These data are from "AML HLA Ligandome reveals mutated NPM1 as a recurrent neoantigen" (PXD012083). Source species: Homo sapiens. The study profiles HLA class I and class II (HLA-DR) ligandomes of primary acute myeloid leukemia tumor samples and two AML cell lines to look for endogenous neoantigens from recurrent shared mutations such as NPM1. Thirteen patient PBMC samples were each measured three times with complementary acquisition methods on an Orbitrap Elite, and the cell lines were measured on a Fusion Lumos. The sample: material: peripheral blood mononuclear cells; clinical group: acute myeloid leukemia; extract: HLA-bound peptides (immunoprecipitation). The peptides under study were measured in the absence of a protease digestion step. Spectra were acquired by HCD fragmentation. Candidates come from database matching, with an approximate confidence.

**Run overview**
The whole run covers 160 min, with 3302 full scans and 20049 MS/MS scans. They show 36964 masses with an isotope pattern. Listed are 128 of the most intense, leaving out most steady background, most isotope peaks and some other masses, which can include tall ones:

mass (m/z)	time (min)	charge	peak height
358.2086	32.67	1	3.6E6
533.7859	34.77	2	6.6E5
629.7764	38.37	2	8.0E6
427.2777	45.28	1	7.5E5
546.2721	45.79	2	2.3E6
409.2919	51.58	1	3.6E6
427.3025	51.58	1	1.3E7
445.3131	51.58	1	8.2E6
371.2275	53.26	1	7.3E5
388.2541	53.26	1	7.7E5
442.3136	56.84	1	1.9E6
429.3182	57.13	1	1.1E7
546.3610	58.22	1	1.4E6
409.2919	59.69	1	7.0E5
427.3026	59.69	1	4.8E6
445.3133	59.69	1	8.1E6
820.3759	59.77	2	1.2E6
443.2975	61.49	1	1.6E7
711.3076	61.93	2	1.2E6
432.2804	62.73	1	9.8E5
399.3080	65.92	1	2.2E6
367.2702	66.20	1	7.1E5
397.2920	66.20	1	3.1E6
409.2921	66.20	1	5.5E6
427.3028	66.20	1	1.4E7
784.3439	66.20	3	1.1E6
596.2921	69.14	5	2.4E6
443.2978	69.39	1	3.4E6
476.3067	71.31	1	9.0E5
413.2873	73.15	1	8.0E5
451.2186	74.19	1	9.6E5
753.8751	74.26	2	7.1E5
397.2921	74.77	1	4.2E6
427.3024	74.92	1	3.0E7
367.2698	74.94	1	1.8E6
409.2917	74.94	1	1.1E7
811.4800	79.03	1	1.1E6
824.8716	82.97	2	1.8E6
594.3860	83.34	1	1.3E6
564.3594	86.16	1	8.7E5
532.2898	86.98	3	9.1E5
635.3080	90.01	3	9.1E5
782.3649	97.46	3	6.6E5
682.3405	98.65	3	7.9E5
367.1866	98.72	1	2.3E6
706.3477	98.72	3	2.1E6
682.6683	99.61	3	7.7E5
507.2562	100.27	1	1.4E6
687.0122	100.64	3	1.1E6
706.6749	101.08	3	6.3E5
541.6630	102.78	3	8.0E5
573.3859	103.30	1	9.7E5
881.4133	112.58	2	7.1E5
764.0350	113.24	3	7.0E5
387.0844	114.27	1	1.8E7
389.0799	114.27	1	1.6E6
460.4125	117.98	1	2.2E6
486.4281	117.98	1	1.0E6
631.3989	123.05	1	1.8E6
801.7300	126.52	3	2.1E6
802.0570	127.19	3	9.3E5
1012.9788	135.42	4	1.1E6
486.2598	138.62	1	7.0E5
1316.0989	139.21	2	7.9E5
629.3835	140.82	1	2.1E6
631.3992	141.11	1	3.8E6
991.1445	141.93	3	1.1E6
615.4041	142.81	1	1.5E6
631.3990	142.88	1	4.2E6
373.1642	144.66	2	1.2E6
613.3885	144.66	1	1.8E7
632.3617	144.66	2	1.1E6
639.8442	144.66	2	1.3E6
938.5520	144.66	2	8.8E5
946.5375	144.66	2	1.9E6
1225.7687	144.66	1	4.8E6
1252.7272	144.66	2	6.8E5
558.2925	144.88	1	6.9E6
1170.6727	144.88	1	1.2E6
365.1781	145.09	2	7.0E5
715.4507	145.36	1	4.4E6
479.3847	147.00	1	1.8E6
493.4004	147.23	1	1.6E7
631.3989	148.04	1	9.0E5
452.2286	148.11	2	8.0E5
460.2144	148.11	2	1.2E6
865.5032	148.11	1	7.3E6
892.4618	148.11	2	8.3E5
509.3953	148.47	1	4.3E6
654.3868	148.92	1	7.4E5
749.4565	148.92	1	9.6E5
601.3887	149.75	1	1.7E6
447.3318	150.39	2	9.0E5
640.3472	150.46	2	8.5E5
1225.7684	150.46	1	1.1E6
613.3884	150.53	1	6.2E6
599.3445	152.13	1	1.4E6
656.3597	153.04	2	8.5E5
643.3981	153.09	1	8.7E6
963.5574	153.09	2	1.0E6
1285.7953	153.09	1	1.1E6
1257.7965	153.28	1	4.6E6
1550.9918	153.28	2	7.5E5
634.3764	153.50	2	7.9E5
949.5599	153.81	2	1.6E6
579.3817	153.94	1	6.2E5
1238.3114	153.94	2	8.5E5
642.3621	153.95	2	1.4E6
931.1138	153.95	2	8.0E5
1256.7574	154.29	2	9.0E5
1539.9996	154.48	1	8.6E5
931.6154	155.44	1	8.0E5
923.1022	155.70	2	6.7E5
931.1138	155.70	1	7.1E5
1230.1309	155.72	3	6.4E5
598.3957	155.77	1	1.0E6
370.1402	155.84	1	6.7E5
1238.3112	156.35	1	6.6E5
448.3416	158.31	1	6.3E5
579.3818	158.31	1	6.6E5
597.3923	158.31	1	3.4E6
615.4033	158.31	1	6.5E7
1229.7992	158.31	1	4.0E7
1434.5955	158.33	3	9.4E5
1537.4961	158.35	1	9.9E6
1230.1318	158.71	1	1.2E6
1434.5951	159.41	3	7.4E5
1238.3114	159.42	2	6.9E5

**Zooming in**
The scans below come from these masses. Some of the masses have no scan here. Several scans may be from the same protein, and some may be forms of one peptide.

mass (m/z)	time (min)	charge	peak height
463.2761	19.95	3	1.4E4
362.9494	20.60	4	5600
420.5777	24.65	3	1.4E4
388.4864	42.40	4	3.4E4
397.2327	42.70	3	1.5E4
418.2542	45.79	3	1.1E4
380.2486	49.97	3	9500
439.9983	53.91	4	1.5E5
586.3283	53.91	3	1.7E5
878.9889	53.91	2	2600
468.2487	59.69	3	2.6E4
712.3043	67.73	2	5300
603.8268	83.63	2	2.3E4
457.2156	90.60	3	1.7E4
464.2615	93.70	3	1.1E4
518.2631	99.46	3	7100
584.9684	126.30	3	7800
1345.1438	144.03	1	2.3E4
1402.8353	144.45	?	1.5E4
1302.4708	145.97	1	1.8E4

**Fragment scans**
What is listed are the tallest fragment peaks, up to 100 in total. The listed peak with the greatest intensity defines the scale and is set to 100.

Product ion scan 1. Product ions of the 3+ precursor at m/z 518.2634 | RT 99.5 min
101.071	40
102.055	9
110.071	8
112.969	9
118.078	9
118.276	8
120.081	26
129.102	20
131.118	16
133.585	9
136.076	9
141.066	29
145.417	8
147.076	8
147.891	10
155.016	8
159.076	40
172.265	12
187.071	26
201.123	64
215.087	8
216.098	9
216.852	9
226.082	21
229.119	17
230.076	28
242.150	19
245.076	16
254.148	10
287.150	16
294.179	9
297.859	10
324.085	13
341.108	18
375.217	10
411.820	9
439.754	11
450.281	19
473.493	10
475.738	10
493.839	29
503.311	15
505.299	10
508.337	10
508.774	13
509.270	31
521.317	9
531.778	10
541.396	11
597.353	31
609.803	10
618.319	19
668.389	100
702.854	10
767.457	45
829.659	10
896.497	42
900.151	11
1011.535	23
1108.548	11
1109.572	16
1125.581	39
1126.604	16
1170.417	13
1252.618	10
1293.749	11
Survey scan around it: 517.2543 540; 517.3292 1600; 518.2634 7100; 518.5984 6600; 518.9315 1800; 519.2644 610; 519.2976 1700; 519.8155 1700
Fragment annotation: 294.179 -> y(2) +KF; 450.281 -> y(3) +R; 597.353 -> y(4) +F; 668.389 -> y(5) +A; 767.457 -> y(6) +V; 896.497 -> y(7) +E; 1011.535 -> y(8) +D; 1125.581 -> y(9) +N; 187.071 -> b(2) +AD; 439.754 -> y(7)-H2O 2+; 1108.548 -> y(9)-NH3; 618.319 -> y(10)-H2O 2+; 159.076 -> a(2); 375.217 -> int(AFR); 503.311 -> int(AFRK); 101.071 -> immonium Q; 102.055 -> immonium E; 120.081 -> immonium F
Proposed peptide: ADLQNDEVAFRKF
Estimated confidence: 0.99
Protein: Small ribosomal subunit protein eS1 (RPS3A, P61247)

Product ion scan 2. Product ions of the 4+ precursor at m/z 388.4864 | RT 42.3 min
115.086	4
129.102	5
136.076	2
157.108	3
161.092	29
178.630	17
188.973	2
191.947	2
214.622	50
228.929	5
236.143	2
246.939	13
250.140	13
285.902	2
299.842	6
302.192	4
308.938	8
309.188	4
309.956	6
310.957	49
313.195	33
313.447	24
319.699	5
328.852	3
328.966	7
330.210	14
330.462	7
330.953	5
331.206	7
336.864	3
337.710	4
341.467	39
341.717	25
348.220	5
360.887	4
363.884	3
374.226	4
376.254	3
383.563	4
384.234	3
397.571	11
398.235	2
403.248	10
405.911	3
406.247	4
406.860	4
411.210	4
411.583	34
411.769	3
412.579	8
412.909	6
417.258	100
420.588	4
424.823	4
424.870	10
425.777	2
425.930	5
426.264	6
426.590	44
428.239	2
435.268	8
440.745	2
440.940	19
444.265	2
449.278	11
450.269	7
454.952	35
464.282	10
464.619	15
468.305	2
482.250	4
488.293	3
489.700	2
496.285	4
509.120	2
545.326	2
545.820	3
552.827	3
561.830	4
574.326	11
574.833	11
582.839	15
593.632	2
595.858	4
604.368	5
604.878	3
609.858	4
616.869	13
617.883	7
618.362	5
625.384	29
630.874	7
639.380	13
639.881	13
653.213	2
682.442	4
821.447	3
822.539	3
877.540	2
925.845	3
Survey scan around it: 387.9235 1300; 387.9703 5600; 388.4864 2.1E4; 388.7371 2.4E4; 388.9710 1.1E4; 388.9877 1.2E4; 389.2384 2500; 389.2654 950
Fragment annotation: 161.092 -> y(2) +AA; 157.108 -> b(2) 2+ +RR; 428.239 -> b(3) +D; 214.622 -> b(3) 2+; 250.140 -> b(4) 2+ +A; 440.745 -> b(8) 2+; 336.864 -> b(9) 3+ +K; 582.839 -> b(11) 2+ +VG; 639.380 -> b(12) 2+ +L; 426.590 -> b(12) 3+; 464.282 -> b(13) 3+ +I; 411.210 -> b(3)-NH3; 482.250 -> b(4)-NH3; 496.285 -> b(9)-NH3 2+; 545.326 -> b(10)-H2O 2+; 545.820 -> b(10)-NH3 2+; 574.326 -> b(11)-NH3 2+; 630.874 -> b(12)-NH3 2+; 384.234 -> prec-NH3 4+; 464.619 -> b(13) 3+ isotope; 574.833 -> b(11)-NH3 2+ isotope; 639.881 -> b(12) 2+ isotope
Proposed peptide: RRDAPAGRKVGLIAA
Estimated confidence: 0.99
Protein: Large ribosomal subunit protein uL2 (RPL8, P62917)

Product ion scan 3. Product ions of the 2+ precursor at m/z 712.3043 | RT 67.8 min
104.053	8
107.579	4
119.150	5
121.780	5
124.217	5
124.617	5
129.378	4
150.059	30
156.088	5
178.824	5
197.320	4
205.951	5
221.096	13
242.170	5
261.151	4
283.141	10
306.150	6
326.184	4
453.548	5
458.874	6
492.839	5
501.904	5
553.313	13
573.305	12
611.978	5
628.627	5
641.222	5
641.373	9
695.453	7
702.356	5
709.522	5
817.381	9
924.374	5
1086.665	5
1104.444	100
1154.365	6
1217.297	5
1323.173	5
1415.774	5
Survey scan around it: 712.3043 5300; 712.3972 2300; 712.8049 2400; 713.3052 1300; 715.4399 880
Fragment annotation: 150.059 -> y(1) +M; 221.096 -> y(2) +A; 573.305 -> b(5); 817.381 -> b(7) +ED; 1104.444 -> b(10) +DGD; 104.053 -> immonium M
Proposed peptide: SSRLEEDDGDVAM
Estimated confidence: 0.90
Protein: Nuclear RNA export factor 1 (NXF1, Q9UBU9)

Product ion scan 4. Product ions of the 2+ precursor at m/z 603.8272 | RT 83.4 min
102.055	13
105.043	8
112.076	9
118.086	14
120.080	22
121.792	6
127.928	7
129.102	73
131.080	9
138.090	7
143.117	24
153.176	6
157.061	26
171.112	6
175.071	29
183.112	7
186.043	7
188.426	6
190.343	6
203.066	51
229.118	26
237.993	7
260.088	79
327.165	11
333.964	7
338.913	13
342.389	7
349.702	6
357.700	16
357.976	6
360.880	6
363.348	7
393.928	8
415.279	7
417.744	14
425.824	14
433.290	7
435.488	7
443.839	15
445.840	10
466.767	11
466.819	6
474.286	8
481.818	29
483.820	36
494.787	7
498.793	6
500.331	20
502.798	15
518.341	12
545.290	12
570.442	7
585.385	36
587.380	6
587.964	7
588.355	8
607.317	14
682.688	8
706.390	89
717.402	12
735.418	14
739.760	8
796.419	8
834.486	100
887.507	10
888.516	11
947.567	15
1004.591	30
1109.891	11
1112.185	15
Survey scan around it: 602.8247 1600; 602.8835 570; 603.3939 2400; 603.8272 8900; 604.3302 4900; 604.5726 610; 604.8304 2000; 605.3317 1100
Fragment annotation: 118.086 -> y(1) +V; 706.390 -> y(6); 834.486 -> y(7) +K; 417.744 -> y(7) 2+; 947.567 -> y(8) +L; 474.286 -> y(8) 2+; 1004.591 -> y(9) +G; 502.798 -> y(9) 2+; 203.066 -> b(2) +SD; 260.088 -> b(3) +G; 357.700 -> b(7) 2+; 545.290 -> b(10) 2+ +VFE; 229.118 -> y(2)-H2O; 796.419 -> b(8)-NH3; 175.071 -> a(2); 143.117 -> int(GL-CO); 171.112 -> int(GL); 102.055 -> immonium E; 120.080 -> immonium F
Proposed peptide: SDGLKGRVFEV
Estimated confidence: 0.99
Protein: Small ribosomal subunit protein eS1 (RPS3A, P61247)

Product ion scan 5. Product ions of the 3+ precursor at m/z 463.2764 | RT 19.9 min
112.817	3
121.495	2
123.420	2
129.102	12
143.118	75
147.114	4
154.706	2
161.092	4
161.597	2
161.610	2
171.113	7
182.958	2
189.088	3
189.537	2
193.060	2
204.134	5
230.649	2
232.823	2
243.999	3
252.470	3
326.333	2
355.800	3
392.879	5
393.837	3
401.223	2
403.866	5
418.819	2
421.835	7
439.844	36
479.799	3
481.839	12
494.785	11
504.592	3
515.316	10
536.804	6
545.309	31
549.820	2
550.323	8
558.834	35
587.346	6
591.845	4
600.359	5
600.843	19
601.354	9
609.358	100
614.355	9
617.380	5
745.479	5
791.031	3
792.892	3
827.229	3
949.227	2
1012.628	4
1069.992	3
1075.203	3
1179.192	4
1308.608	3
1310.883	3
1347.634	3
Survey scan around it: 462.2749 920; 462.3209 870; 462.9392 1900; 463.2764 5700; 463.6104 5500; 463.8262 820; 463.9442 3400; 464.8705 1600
Fragment annotation: 147.114 -> y(1) +K; 204.134 -> y(2) +G; 617.380 -> y(6); 479.799 -> y(9) 2+ +GRK; 515.316 -> y(10) 2+ +A; 558.834 -> y(11) 2+ +S; 609.358 -> y(12) 2+ +T; 171.113 -> b(2) +GL; 129.102 -> y(1)-H2O; 550.323 -> y(11)-NH3 2+; 600.359 -> y(12)-H2O 2+; 600.843 -> y(12)-NH3 2+; 143.118 -> a(2); 161.092 -> int(TS-CO); 189.088 -> int(TS)
Proposed peptide: GLTSAGRKSRGLGK
Estimated confidence: 0.99
Protein: Large ribosomal subunit protein eL15 (RPL15, P61313)

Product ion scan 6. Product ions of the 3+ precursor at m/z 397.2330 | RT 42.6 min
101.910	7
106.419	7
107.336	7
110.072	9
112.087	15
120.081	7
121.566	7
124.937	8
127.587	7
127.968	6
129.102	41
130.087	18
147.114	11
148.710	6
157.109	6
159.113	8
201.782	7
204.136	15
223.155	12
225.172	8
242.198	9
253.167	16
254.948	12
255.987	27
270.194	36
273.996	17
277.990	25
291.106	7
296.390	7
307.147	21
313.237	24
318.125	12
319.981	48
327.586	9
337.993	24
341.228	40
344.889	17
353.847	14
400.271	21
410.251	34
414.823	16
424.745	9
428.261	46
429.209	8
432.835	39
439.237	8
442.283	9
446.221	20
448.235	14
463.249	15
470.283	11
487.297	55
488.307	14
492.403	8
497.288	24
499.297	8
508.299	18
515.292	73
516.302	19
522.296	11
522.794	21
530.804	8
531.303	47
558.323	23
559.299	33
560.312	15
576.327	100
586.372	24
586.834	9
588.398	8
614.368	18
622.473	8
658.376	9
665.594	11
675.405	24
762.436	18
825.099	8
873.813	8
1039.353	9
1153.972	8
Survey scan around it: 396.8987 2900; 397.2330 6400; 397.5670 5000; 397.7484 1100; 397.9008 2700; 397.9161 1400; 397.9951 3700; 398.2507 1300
Fragment annotation: 147.114 -> y(1) +K; 204.136 -> y(2) +G; 307.147 -> y(3) +C; 463.249 -> y(4) +R; 576.327 -> y(5) +L; 675.405 -> y(6) +V; 762.436 -> y(7) +S; 270.194 -> b(2) +RL; 341.228 -> b(3) +A; 428.261 -> b(4) +S; 515.292 -> b(5) +S; 614.368 -> b(6) +V; 442.283 -> b(8) 2+ +LR; 522.296 -> b(10) 2+ +CG; 129.102 -> y(1)-H2O; 130.087 -> y(1)-NH3; 446.221 -> y(4)-NH3; 559.299 -> y(5)-NH3; 658.376 -> y(6)-NH3; 508.299 -> y(10)-H2O 2+; 253.167 -> b(2)-NH3; 410.251 -> b(4)-H2O; 497.288 -> b(5)-H2O; 242.198 -> a(2); 313.237 -> a(3); 400.271 -> a(4); 586.372 -> a(6); 112.087 -> immonium R-NH3
Proposed peptide: RLASSVLRCGK
Estimated confidence: 0.99
Protein: Large ribosomal subunit protein eL19 (RPL19, P84098)

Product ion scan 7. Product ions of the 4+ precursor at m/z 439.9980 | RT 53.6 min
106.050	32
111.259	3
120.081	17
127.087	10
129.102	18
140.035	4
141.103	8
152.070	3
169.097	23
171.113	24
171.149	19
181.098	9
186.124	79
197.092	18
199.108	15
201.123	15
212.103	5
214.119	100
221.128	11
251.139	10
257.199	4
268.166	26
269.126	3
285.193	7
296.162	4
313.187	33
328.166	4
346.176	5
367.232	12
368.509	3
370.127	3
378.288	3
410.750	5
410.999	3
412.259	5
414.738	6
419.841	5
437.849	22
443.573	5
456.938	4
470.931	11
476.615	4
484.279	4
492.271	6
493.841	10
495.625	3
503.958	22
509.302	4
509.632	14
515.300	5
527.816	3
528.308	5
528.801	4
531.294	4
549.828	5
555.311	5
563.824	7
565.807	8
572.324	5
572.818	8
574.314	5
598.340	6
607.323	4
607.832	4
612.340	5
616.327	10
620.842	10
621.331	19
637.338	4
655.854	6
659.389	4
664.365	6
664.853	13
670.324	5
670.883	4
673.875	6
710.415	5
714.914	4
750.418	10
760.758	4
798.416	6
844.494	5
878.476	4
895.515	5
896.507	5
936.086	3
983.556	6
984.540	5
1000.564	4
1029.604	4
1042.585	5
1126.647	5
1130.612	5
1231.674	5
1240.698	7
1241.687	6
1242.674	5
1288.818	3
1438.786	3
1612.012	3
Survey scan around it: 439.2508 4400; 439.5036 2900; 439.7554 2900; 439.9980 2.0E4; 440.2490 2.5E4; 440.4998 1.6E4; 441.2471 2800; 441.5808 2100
Fragment annotation: 106.050 -> y(1) +S; 1000.564 -> y(10); 574.314 -> y(11) 2+ +F; 515.300 -> y(15) 3+; 214.119 -> b(2) +VN; 313.187 -> b(3) +V; 412.259 -> b(4) +V; 509.302 -> b(5) +P; 670.324 -> y(7)-NH3; 798.416 -> y(8)-NH3; 492.271 -> y(10)-NH3 2+; 1130.612 -> y(11)-NH3; 565.807 -> y(11)-NH3 2+; 616.327 -> y(12)-NH3 2+; 664.365 -> y(13)-H2O 2+; 664.853 -> y(13)-NH3 2+; 197.092 -> b(2)-NH3; 296.162 -> b(3)-NH3; 186.124 -> a(2); 285.193 -> a(3); 269.126 -> int(GPN); 328.166 -> int(PTF-H2O); 346.176 -> int(PTF); 531.294 -> int(PTFGK); 659.389 -> int(PTFGKK); 120.081 -> immonium F
Proposed peptide: VNVVPTFGKKKGPNANS
Estimated confidence: 0.90
Protein: Ubiquitin-like FUBI-ribosomal protein eS30 fusion protein (FAU, P62861)

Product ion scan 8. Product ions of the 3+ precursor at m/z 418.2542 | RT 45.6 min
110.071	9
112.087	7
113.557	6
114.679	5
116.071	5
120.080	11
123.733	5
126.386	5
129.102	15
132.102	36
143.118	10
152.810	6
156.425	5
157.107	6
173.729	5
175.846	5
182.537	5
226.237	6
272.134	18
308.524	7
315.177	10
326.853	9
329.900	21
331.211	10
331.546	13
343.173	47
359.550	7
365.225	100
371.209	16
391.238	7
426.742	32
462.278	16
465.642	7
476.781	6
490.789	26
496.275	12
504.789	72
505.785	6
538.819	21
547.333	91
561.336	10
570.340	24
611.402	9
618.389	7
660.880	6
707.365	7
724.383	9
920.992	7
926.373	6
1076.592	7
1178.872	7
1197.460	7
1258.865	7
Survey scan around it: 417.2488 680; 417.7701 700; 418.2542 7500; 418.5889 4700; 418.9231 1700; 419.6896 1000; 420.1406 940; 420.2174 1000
Fragment annotation: 132.102 -> y(1) +I; 272.134 -> b(2) +RD; 343.173 -> b(3) +A; 724.383 -> b(7); 426.742 -> b(8) 2+ +K; 504.789 -> b(10) 2+ +VG; 561.336 -> b(11) 2+ +L; 707.365 -> b(7)-NH3; 496.275 -> b(10)-NH3 2+; 315.177 -> a(3); 112.087 -> immonium R-NH3
Proposed peptide: RDAPAGRKVGLI
Estimated confidence: 0.99
Protein: Large ribosomal subunit protein uL2 (RPL8, P62917)

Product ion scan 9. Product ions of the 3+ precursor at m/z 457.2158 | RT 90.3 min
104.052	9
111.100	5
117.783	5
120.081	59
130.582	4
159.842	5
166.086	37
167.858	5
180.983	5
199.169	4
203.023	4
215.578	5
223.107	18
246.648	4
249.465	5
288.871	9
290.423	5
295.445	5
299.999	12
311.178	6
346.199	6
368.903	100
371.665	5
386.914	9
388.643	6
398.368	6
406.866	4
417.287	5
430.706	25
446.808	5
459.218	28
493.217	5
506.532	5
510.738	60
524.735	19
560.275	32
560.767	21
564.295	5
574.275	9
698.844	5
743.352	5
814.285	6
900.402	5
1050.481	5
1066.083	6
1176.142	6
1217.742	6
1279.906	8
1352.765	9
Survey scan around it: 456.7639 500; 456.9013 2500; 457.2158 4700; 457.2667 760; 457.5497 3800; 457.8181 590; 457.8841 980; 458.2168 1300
Fragment annotation: 166.086 -> y(1) +F; 223.107 -> y(2) +G; 311.178 -> b(3) +RPG; 430.706 -> b(7) 2+; 459.218 -> b(8) 2+ +G; 524.735 -> b(9) 2+ +M; 574.275 -> b(10) 2+ +V; 564.295 -> b(5)-H2O; 900.402 -> b(8)-NH3; 104.052 -> immonium M; 120.081 -> immonium F
Proposed peptide: RPGDRYDGMVGF
Estimated confidence: 0.99
Protein: Heterogeneous nuclear ribonucleoprotein K (HNRNPK, P61978)

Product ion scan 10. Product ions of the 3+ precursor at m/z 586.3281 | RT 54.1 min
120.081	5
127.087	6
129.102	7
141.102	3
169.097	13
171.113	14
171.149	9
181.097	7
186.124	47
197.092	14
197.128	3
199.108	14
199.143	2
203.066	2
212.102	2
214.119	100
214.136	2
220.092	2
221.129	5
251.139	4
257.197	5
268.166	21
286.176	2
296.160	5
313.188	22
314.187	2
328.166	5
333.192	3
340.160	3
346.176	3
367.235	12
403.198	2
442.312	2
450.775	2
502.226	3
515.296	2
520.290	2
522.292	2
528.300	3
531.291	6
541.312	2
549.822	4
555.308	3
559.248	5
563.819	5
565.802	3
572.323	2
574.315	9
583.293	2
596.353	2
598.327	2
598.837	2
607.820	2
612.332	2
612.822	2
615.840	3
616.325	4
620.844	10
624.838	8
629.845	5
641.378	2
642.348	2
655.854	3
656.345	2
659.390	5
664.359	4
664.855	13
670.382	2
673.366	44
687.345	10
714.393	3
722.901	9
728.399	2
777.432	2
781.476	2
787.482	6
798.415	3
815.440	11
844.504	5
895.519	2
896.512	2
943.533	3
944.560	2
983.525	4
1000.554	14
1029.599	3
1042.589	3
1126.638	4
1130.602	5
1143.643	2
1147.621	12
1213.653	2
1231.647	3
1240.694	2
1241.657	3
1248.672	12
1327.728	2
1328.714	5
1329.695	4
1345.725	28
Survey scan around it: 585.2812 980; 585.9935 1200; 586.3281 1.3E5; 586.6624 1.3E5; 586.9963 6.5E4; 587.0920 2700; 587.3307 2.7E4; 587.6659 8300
Same neutral mass as scan 7, in a different charge state and at about the same time. Shared peaks include that scan's b(2), b(3), y(10), y(11) 2+ and y(15) 3+.
Fragment annotation: 220.092 -> y(2) +NS; 502.226 -> y(5) +PNA; 559.248 -> y(6) +G; 687.345 -> y(7) +K; 815.440 -> y(8) +K; 943.533 -> y(9) +K; 1000.554 -> y(10) +G; 1147.621 -> y(11) +F; 574.315 -> y(11) 2+; 1248.672 -> y(12) +T; 624.838 -> y(12) 2+; 1345.725 -> y(13) +P; 673.366 -> y(13) 2+; 722.901 -> y(14) 2+ +V; 515.296 -> y(15) 3+ +V; 214.119 -> b(2) +VN; 313.188 -> b(3) +V; 203.066 -> y(2)-NH3; 798.415 -> y(8)-NH3; 983.525 -> y(10)-NH3; 1130.602 -> y(11)-NH3; 565.802 -> y(11)-NH3 2+; 1231.647 -> y(12)-NH3; 615.840 -> y(12)-H2O 2+; 616.325 -> y(12)-NH3 2+; 664.359 -> y(13)-H2O 2+; 664.855 -> y(13)-NH3 2+; 714.393 -> y(14)-NH3 2+; 197.092 -> b(2)-NH3; 296.160 -> b(3)-NH3; 186.124 -> a(2); 171.113 -> int(PT-CO); 171.149 -> int(VV-CO); 181.097 -> int(PT-H2O); 197.128 -> int(VP); 199.108 -> int(PT); 199.143 -> int(VV); 212.102 -> int(PN); 257.197 -> int(KK); 328.166 -> int(PTF-H2O); 333.192 -> int(FGK); 340.160 -> int(GPNA); 346.176 -> int(PTF); 403.198 -> int(PTFG); 442.312 -> int(GKKK); 531.291 -> int(PTFGK); 659.390 -> int(PTFGKK); 120.081 -> immonium F
Proposed peptide: VNVVPTFGKKKGPNANS
Estimated confidence: 0.99
Protein: Ubiquitin-like FUBI-ribosomal protein eS30 fusion protein (FAU, P62861)

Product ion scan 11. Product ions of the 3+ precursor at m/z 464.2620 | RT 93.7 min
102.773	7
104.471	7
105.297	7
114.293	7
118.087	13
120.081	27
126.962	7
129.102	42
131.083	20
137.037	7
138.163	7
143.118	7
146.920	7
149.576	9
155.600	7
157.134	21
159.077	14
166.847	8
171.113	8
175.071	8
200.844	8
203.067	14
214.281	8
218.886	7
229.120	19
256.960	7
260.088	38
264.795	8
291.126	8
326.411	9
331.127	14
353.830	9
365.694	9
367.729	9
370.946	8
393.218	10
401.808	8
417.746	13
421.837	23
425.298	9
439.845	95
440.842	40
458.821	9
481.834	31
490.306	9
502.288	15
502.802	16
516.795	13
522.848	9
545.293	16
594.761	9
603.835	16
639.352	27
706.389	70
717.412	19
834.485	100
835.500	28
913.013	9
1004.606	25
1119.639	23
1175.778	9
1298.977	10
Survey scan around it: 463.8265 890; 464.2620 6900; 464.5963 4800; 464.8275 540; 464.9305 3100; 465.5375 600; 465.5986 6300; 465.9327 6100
Against scan 4, the neutral mass is about 184.12 Da heavier. Shared peaks include scan 4's y(1), y(6), y(7), y(7) 2+, y(9) and y(9) 2+.
Fragment annotation: 118.087 -> y(1) +V; 706.389 -> y(6); 834.485 -> y(7) +K; 417.746 -> y(7) 2+; 1004.606 -> y(9) +GL; 502.802 -> y(9) 2+; 1119.639 -> y(10) +D; 603.835 -> y(11) 2+ +S; 639.352 -> y(12) 2+ +A; 229.120 -> y(2)-H2O; 157.134 -> a(2); 260.088 -> int(SDG); 331.127 -> int(ASDG); 120.081 -> immonium F
Proposed peptide: IASDGLKGRVFEV
Estimated confidence: 0.99
Protein: Small ribosomal subunit protein eS1 (RPS3A, P61247)

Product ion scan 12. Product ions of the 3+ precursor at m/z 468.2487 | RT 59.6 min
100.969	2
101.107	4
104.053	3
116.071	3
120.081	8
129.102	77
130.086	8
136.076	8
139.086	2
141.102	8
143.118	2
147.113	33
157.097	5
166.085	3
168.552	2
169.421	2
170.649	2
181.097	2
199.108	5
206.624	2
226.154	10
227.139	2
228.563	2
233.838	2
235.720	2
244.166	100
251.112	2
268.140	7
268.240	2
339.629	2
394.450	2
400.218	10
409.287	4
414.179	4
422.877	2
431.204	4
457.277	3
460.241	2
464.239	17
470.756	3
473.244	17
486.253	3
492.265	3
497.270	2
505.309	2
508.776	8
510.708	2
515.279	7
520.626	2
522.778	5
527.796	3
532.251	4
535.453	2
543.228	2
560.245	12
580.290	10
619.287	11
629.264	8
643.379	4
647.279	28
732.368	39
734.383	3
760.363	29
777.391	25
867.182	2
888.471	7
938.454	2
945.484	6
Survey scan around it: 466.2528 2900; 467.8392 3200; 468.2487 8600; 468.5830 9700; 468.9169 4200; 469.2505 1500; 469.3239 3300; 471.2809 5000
Fragment annotation: 147.113 -> y(1) +K; 244.166 -> y(2) +P; 515.279 -> y(5) +GVD; 643.379 -> y(6) +K; 268.140 -> b(2) +(-17.03)-QR; 431.204 -> b(3) +Y; 560.245 -> b(4) +E; 647.279 -> b(5) +S; 760.363 -> b(6) +L; 945.484 -> b(8) +KG; 473.244 -> b(8) 2+; 522.778 -> b(9) 2+ +V; 580.290 -> b(10) 2+ +D; 129.102 -> y(1)-H2O; 130.086 -> y(1)-NH3; 226.154 -> y(2)-H2O; 227.139 -> y(2)-NH3; 497.270 -> y(5)-H2O; 251.112 -> b(2)-NH3; 414.179 -> b(3)-NH3; 629.264 -> b(5)-H2O; 464.239 -> b(8)-H2O 2+; 532.251 -> a(4); 619.287 -> a(5); 732.368 -> a(6); 157.097 -> int(GV); 400.218 -> int(KGVD); 101.107 -> immonium K; 136.076 -> immonium Y
Proposed peptide: (-17.03)-QRYESLKGVDPK
Estimated confidence: 0.99
Protein: Large ribosomal subunit protein eL29 (RPL29, P47914)

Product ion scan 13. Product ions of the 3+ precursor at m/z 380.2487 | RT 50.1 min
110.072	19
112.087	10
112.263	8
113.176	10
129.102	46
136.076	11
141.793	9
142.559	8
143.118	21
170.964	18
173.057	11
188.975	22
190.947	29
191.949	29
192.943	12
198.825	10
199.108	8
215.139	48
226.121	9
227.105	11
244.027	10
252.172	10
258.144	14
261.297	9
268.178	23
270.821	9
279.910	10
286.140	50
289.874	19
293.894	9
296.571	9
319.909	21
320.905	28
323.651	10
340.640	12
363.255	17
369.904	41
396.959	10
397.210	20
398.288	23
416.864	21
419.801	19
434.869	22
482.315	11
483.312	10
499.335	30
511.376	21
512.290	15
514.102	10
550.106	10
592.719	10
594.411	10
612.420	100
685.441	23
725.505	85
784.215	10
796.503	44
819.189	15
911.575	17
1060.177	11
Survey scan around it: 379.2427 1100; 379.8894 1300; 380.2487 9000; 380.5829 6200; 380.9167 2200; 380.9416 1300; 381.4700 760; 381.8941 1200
Fragment annotation: 215.139 -> y(2) +PV; 499.335 -> y(4) +RK; 612.420 -> y(5) +I; 725.505 -> y(6) +I; 363.255 -> y(6) 2+; 419.801 -> y(7) 2+ +L; 796.503 -> b(7); 482.315 -> y(4)-NH3; 226.121 -> b(2)-H2O; 227.105 -> b(2)-NH3; 397.210 -> b(4)-NH3; 199.108 -> b(4)-NH3 2+; 286.140 -> int(DGL); 398.288 -> int(IRK); 511.376 -> int(IIRK); 112.087 -> immonium R-NH3
Proposed peptide: KDGLIIRKPV
Estimated confidence: 0.99
Protein: Large ribosomal subunit protein eL19 (RPL19, P84098)

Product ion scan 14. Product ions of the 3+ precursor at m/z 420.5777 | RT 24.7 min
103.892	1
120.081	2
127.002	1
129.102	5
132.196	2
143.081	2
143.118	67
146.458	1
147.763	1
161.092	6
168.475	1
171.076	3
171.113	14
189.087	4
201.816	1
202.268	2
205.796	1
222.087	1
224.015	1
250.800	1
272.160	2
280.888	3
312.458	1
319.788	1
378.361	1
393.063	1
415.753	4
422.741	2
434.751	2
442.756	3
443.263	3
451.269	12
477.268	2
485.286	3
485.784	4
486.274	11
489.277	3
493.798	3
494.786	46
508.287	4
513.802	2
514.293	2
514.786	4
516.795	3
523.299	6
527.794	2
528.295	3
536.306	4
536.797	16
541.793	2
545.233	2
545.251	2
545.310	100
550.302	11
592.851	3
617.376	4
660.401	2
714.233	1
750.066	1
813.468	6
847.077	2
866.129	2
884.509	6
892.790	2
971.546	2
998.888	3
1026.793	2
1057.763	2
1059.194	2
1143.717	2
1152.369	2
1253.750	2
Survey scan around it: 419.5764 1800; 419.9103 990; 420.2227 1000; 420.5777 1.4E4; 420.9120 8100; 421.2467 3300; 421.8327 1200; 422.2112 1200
Relative to scan 5, the neutral mass is about 128.10 Da lighter. The peaks in common include scan 5's b(2). Shifted by that mass, divided by the ion's charge: that scan's y(6) to 489.277 (y(5) here), y(9) 2+ to 415.753 (y(8) 2+ here), y(10) 2+ to 451.269 (y(9) 2+ here), y(11) 2+ to 494.786 (y(10) 2+ here), y(12) 2+ to 545.310 (y(11) 2+ here).
Fragment annotation: 489.277 -> y(5); 617.376 -> y(6) +K; 415.753 -> y(8) 2+ +GR; 451.269 -> y(9) 2+ +A; 494.786 -> y(10) 2+ +S; 545.310 -> y(11) 2+ +T; 171.113 -> b(2) +GL; 272.160 -> b(3) +T; 536.306 -> b(11) 2+; 592.851 -> b(12) 2+ +L; 813.468 -> y(8)-NH3; 884.509 -> y(9)-NH3; 442.756 -> y(9)-NH3 2+; 971.546 -> y(10)-NH3; 485.784 -> y(10)-H2O 2+; 486.274 -> y(10)-NH3 2+; 536.797 -> y(11)-NH3 2+; 527.794 -> b(11)-NH3 2+; 143.118 -> a(2); 161.092 -> int(TS-CO); 171.076 -> int(TS-H2O); 189.087 -> int(TS); 528.295 -> b(11)-NH3 2+ isotope
Proposed peptide: GLTSAGRKSRGLG
Estimated confidence: 0.99
Protein: Large ribosomal subunit protein eL15 (RPL15, P61313)

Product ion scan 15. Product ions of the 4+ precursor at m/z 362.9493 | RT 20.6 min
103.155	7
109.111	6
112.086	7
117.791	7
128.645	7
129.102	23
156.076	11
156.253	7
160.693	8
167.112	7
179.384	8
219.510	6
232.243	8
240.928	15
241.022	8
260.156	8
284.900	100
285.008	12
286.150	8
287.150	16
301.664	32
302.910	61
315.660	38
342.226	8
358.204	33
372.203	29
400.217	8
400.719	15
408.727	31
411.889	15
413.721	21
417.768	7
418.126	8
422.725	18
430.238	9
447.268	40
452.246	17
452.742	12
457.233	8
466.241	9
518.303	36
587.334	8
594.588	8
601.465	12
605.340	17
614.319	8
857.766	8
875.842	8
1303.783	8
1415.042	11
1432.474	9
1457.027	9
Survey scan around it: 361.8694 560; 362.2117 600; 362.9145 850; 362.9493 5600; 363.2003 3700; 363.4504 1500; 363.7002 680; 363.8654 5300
Fragment annotation: 447.268 -> y(4); 518.303 -> y(5) +A; 605.340 -> y(6) +S; 286.150 -> b(2) +RE; 287.150 -> b(4) 2+ +MR; 315.660 -> b(5) 2+ +G; 372.203 -> b(6) 2+ +L; 422.725 -> b(7) 2+ +T; 466.241 -> b(8) 2+ +S; 430.238 -> y(4)-NH3; 587.334 -> y(6)-H2O; 413.721 -> b(7)-H2O 2+; 457.233 -> b(8)-H2O 2+; 342.226 -> int(GRK); 112.086 -> immonium R-NH3
Proposed peptide: REMRGLTSAGRKS
Estimated confidence: 0.99
Protein: Large ribosomal subunit protein eL15 (RPL15, P61313)

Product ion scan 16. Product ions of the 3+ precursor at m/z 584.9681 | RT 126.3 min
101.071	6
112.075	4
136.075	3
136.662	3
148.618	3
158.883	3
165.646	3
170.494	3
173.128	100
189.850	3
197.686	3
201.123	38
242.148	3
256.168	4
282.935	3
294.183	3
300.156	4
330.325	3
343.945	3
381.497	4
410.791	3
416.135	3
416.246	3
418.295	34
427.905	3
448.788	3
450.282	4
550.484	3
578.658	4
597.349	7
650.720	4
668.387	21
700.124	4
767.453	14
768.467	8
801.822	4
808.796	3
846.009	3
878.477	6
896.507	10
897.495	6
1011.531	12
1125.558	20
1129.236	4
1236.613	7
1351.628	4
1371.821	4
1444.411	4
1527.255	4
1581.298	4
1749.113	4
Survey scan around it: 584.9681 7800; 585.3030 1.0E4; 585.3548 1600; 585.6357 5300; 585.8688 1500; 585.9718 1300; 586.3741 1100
Against scan 1, the neutral mass is about 200.11 Da heavier. Shared peaks include that scan's y(2), y(3), y(4), y(5), y(6), y(7), y(8) and y(9).
Fragment annotation: 294.183 -> y(2) +KF; 450.282 -> y(3) +R; 597.349 -> y(4) +F; 668.387 -> y(5) +A; 767.453 -> y(6) +V; 896.507 -> y(7) +E; 1011.531 -> y(8) +D; 1125.558 -> y(9) +N; 201.123 -> b(2) +SL; 878.477 -> y(7)-H2O; 1236.613 -> y(10)-NH3; 173.128 -> a(2); 242.148 -> int(LQ); 300.156 -> int(LAD); 101.071 -> immonium Q
Proposed peptide: SLADLQNDEVAFRKF
Estimated confidence: 0.99
Protein: Small ribosomal subunit protein eS1 (RPS3A, P61247)

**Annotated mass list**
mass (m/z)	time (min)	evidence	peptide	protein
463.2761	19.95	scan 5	GLTSAGRKSRGLGK	RPL15
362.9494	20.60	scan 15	REMRGLTSAGRKS	RPL15
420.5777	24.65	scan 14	GLTSAGRKSRGLG	RPL15
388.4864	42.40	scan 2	RRDAPAGRKVGLIAA	RPL8
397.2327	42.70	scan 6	RLASSVLRCGK	RPL19
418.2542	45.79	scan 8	RDAPAGRKVGLI	RPL8
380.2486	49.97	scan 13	KDGLIIRKPV	RPL19
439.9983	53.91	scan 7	VNVVPTFGKKKGPNANS	FAU
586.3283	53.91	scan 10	VNVVPTFGKKKGPNANS	FAU
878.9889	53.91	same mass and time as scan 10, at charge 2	VNVVPTFGKKKGPNANS	FAU
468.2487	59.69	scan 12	(-17.03)-QRYESLKGVDPK	RPL29
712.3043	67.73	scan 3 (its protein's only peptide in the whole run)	SSRLEEDDGDVAM	NXF1 (rests on one peptide)
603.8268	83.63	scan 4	SDGLKGRVFEV	RPS3A
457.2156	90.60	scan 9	RPGDRYDGMVGF	HNRNPK
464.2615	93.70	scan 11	IASDGLKGRVFEV	RPS3A
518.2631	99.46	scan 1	ADLQNDEVAFRKF	RPS3A
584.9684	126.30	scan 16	SLADLQNDEVAFRKF	RPS3A
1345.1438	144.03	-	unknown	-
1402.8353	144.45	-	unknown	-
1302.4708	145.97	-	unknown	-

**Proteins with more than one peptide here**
- Scans 1, 4, 11 and 16: 4 peptides of Small ribosomal subunit protein eS1 (RPS3A, P61247). These scans cover residues 57-84 of its 264 residues.
- Scans 2 and 8: 2 peptides of Large ribosomal subunit protein uL2 (RPL8, P62917). These scans cover residues 226-240 of its 257 residues.
- Scans 5, 14 and 15: 3 peptides of Large ribosomal subunit protein eL15 (RPL15, P61313). These scans cover residues 159-176 of its 204 residues.
- Scans 6 and 13: 2 peptides of Large ribosomal subunit protein eL19 (RPL19, P84098). These scans cover residues 9-19 and 46-55 of its 196 residues.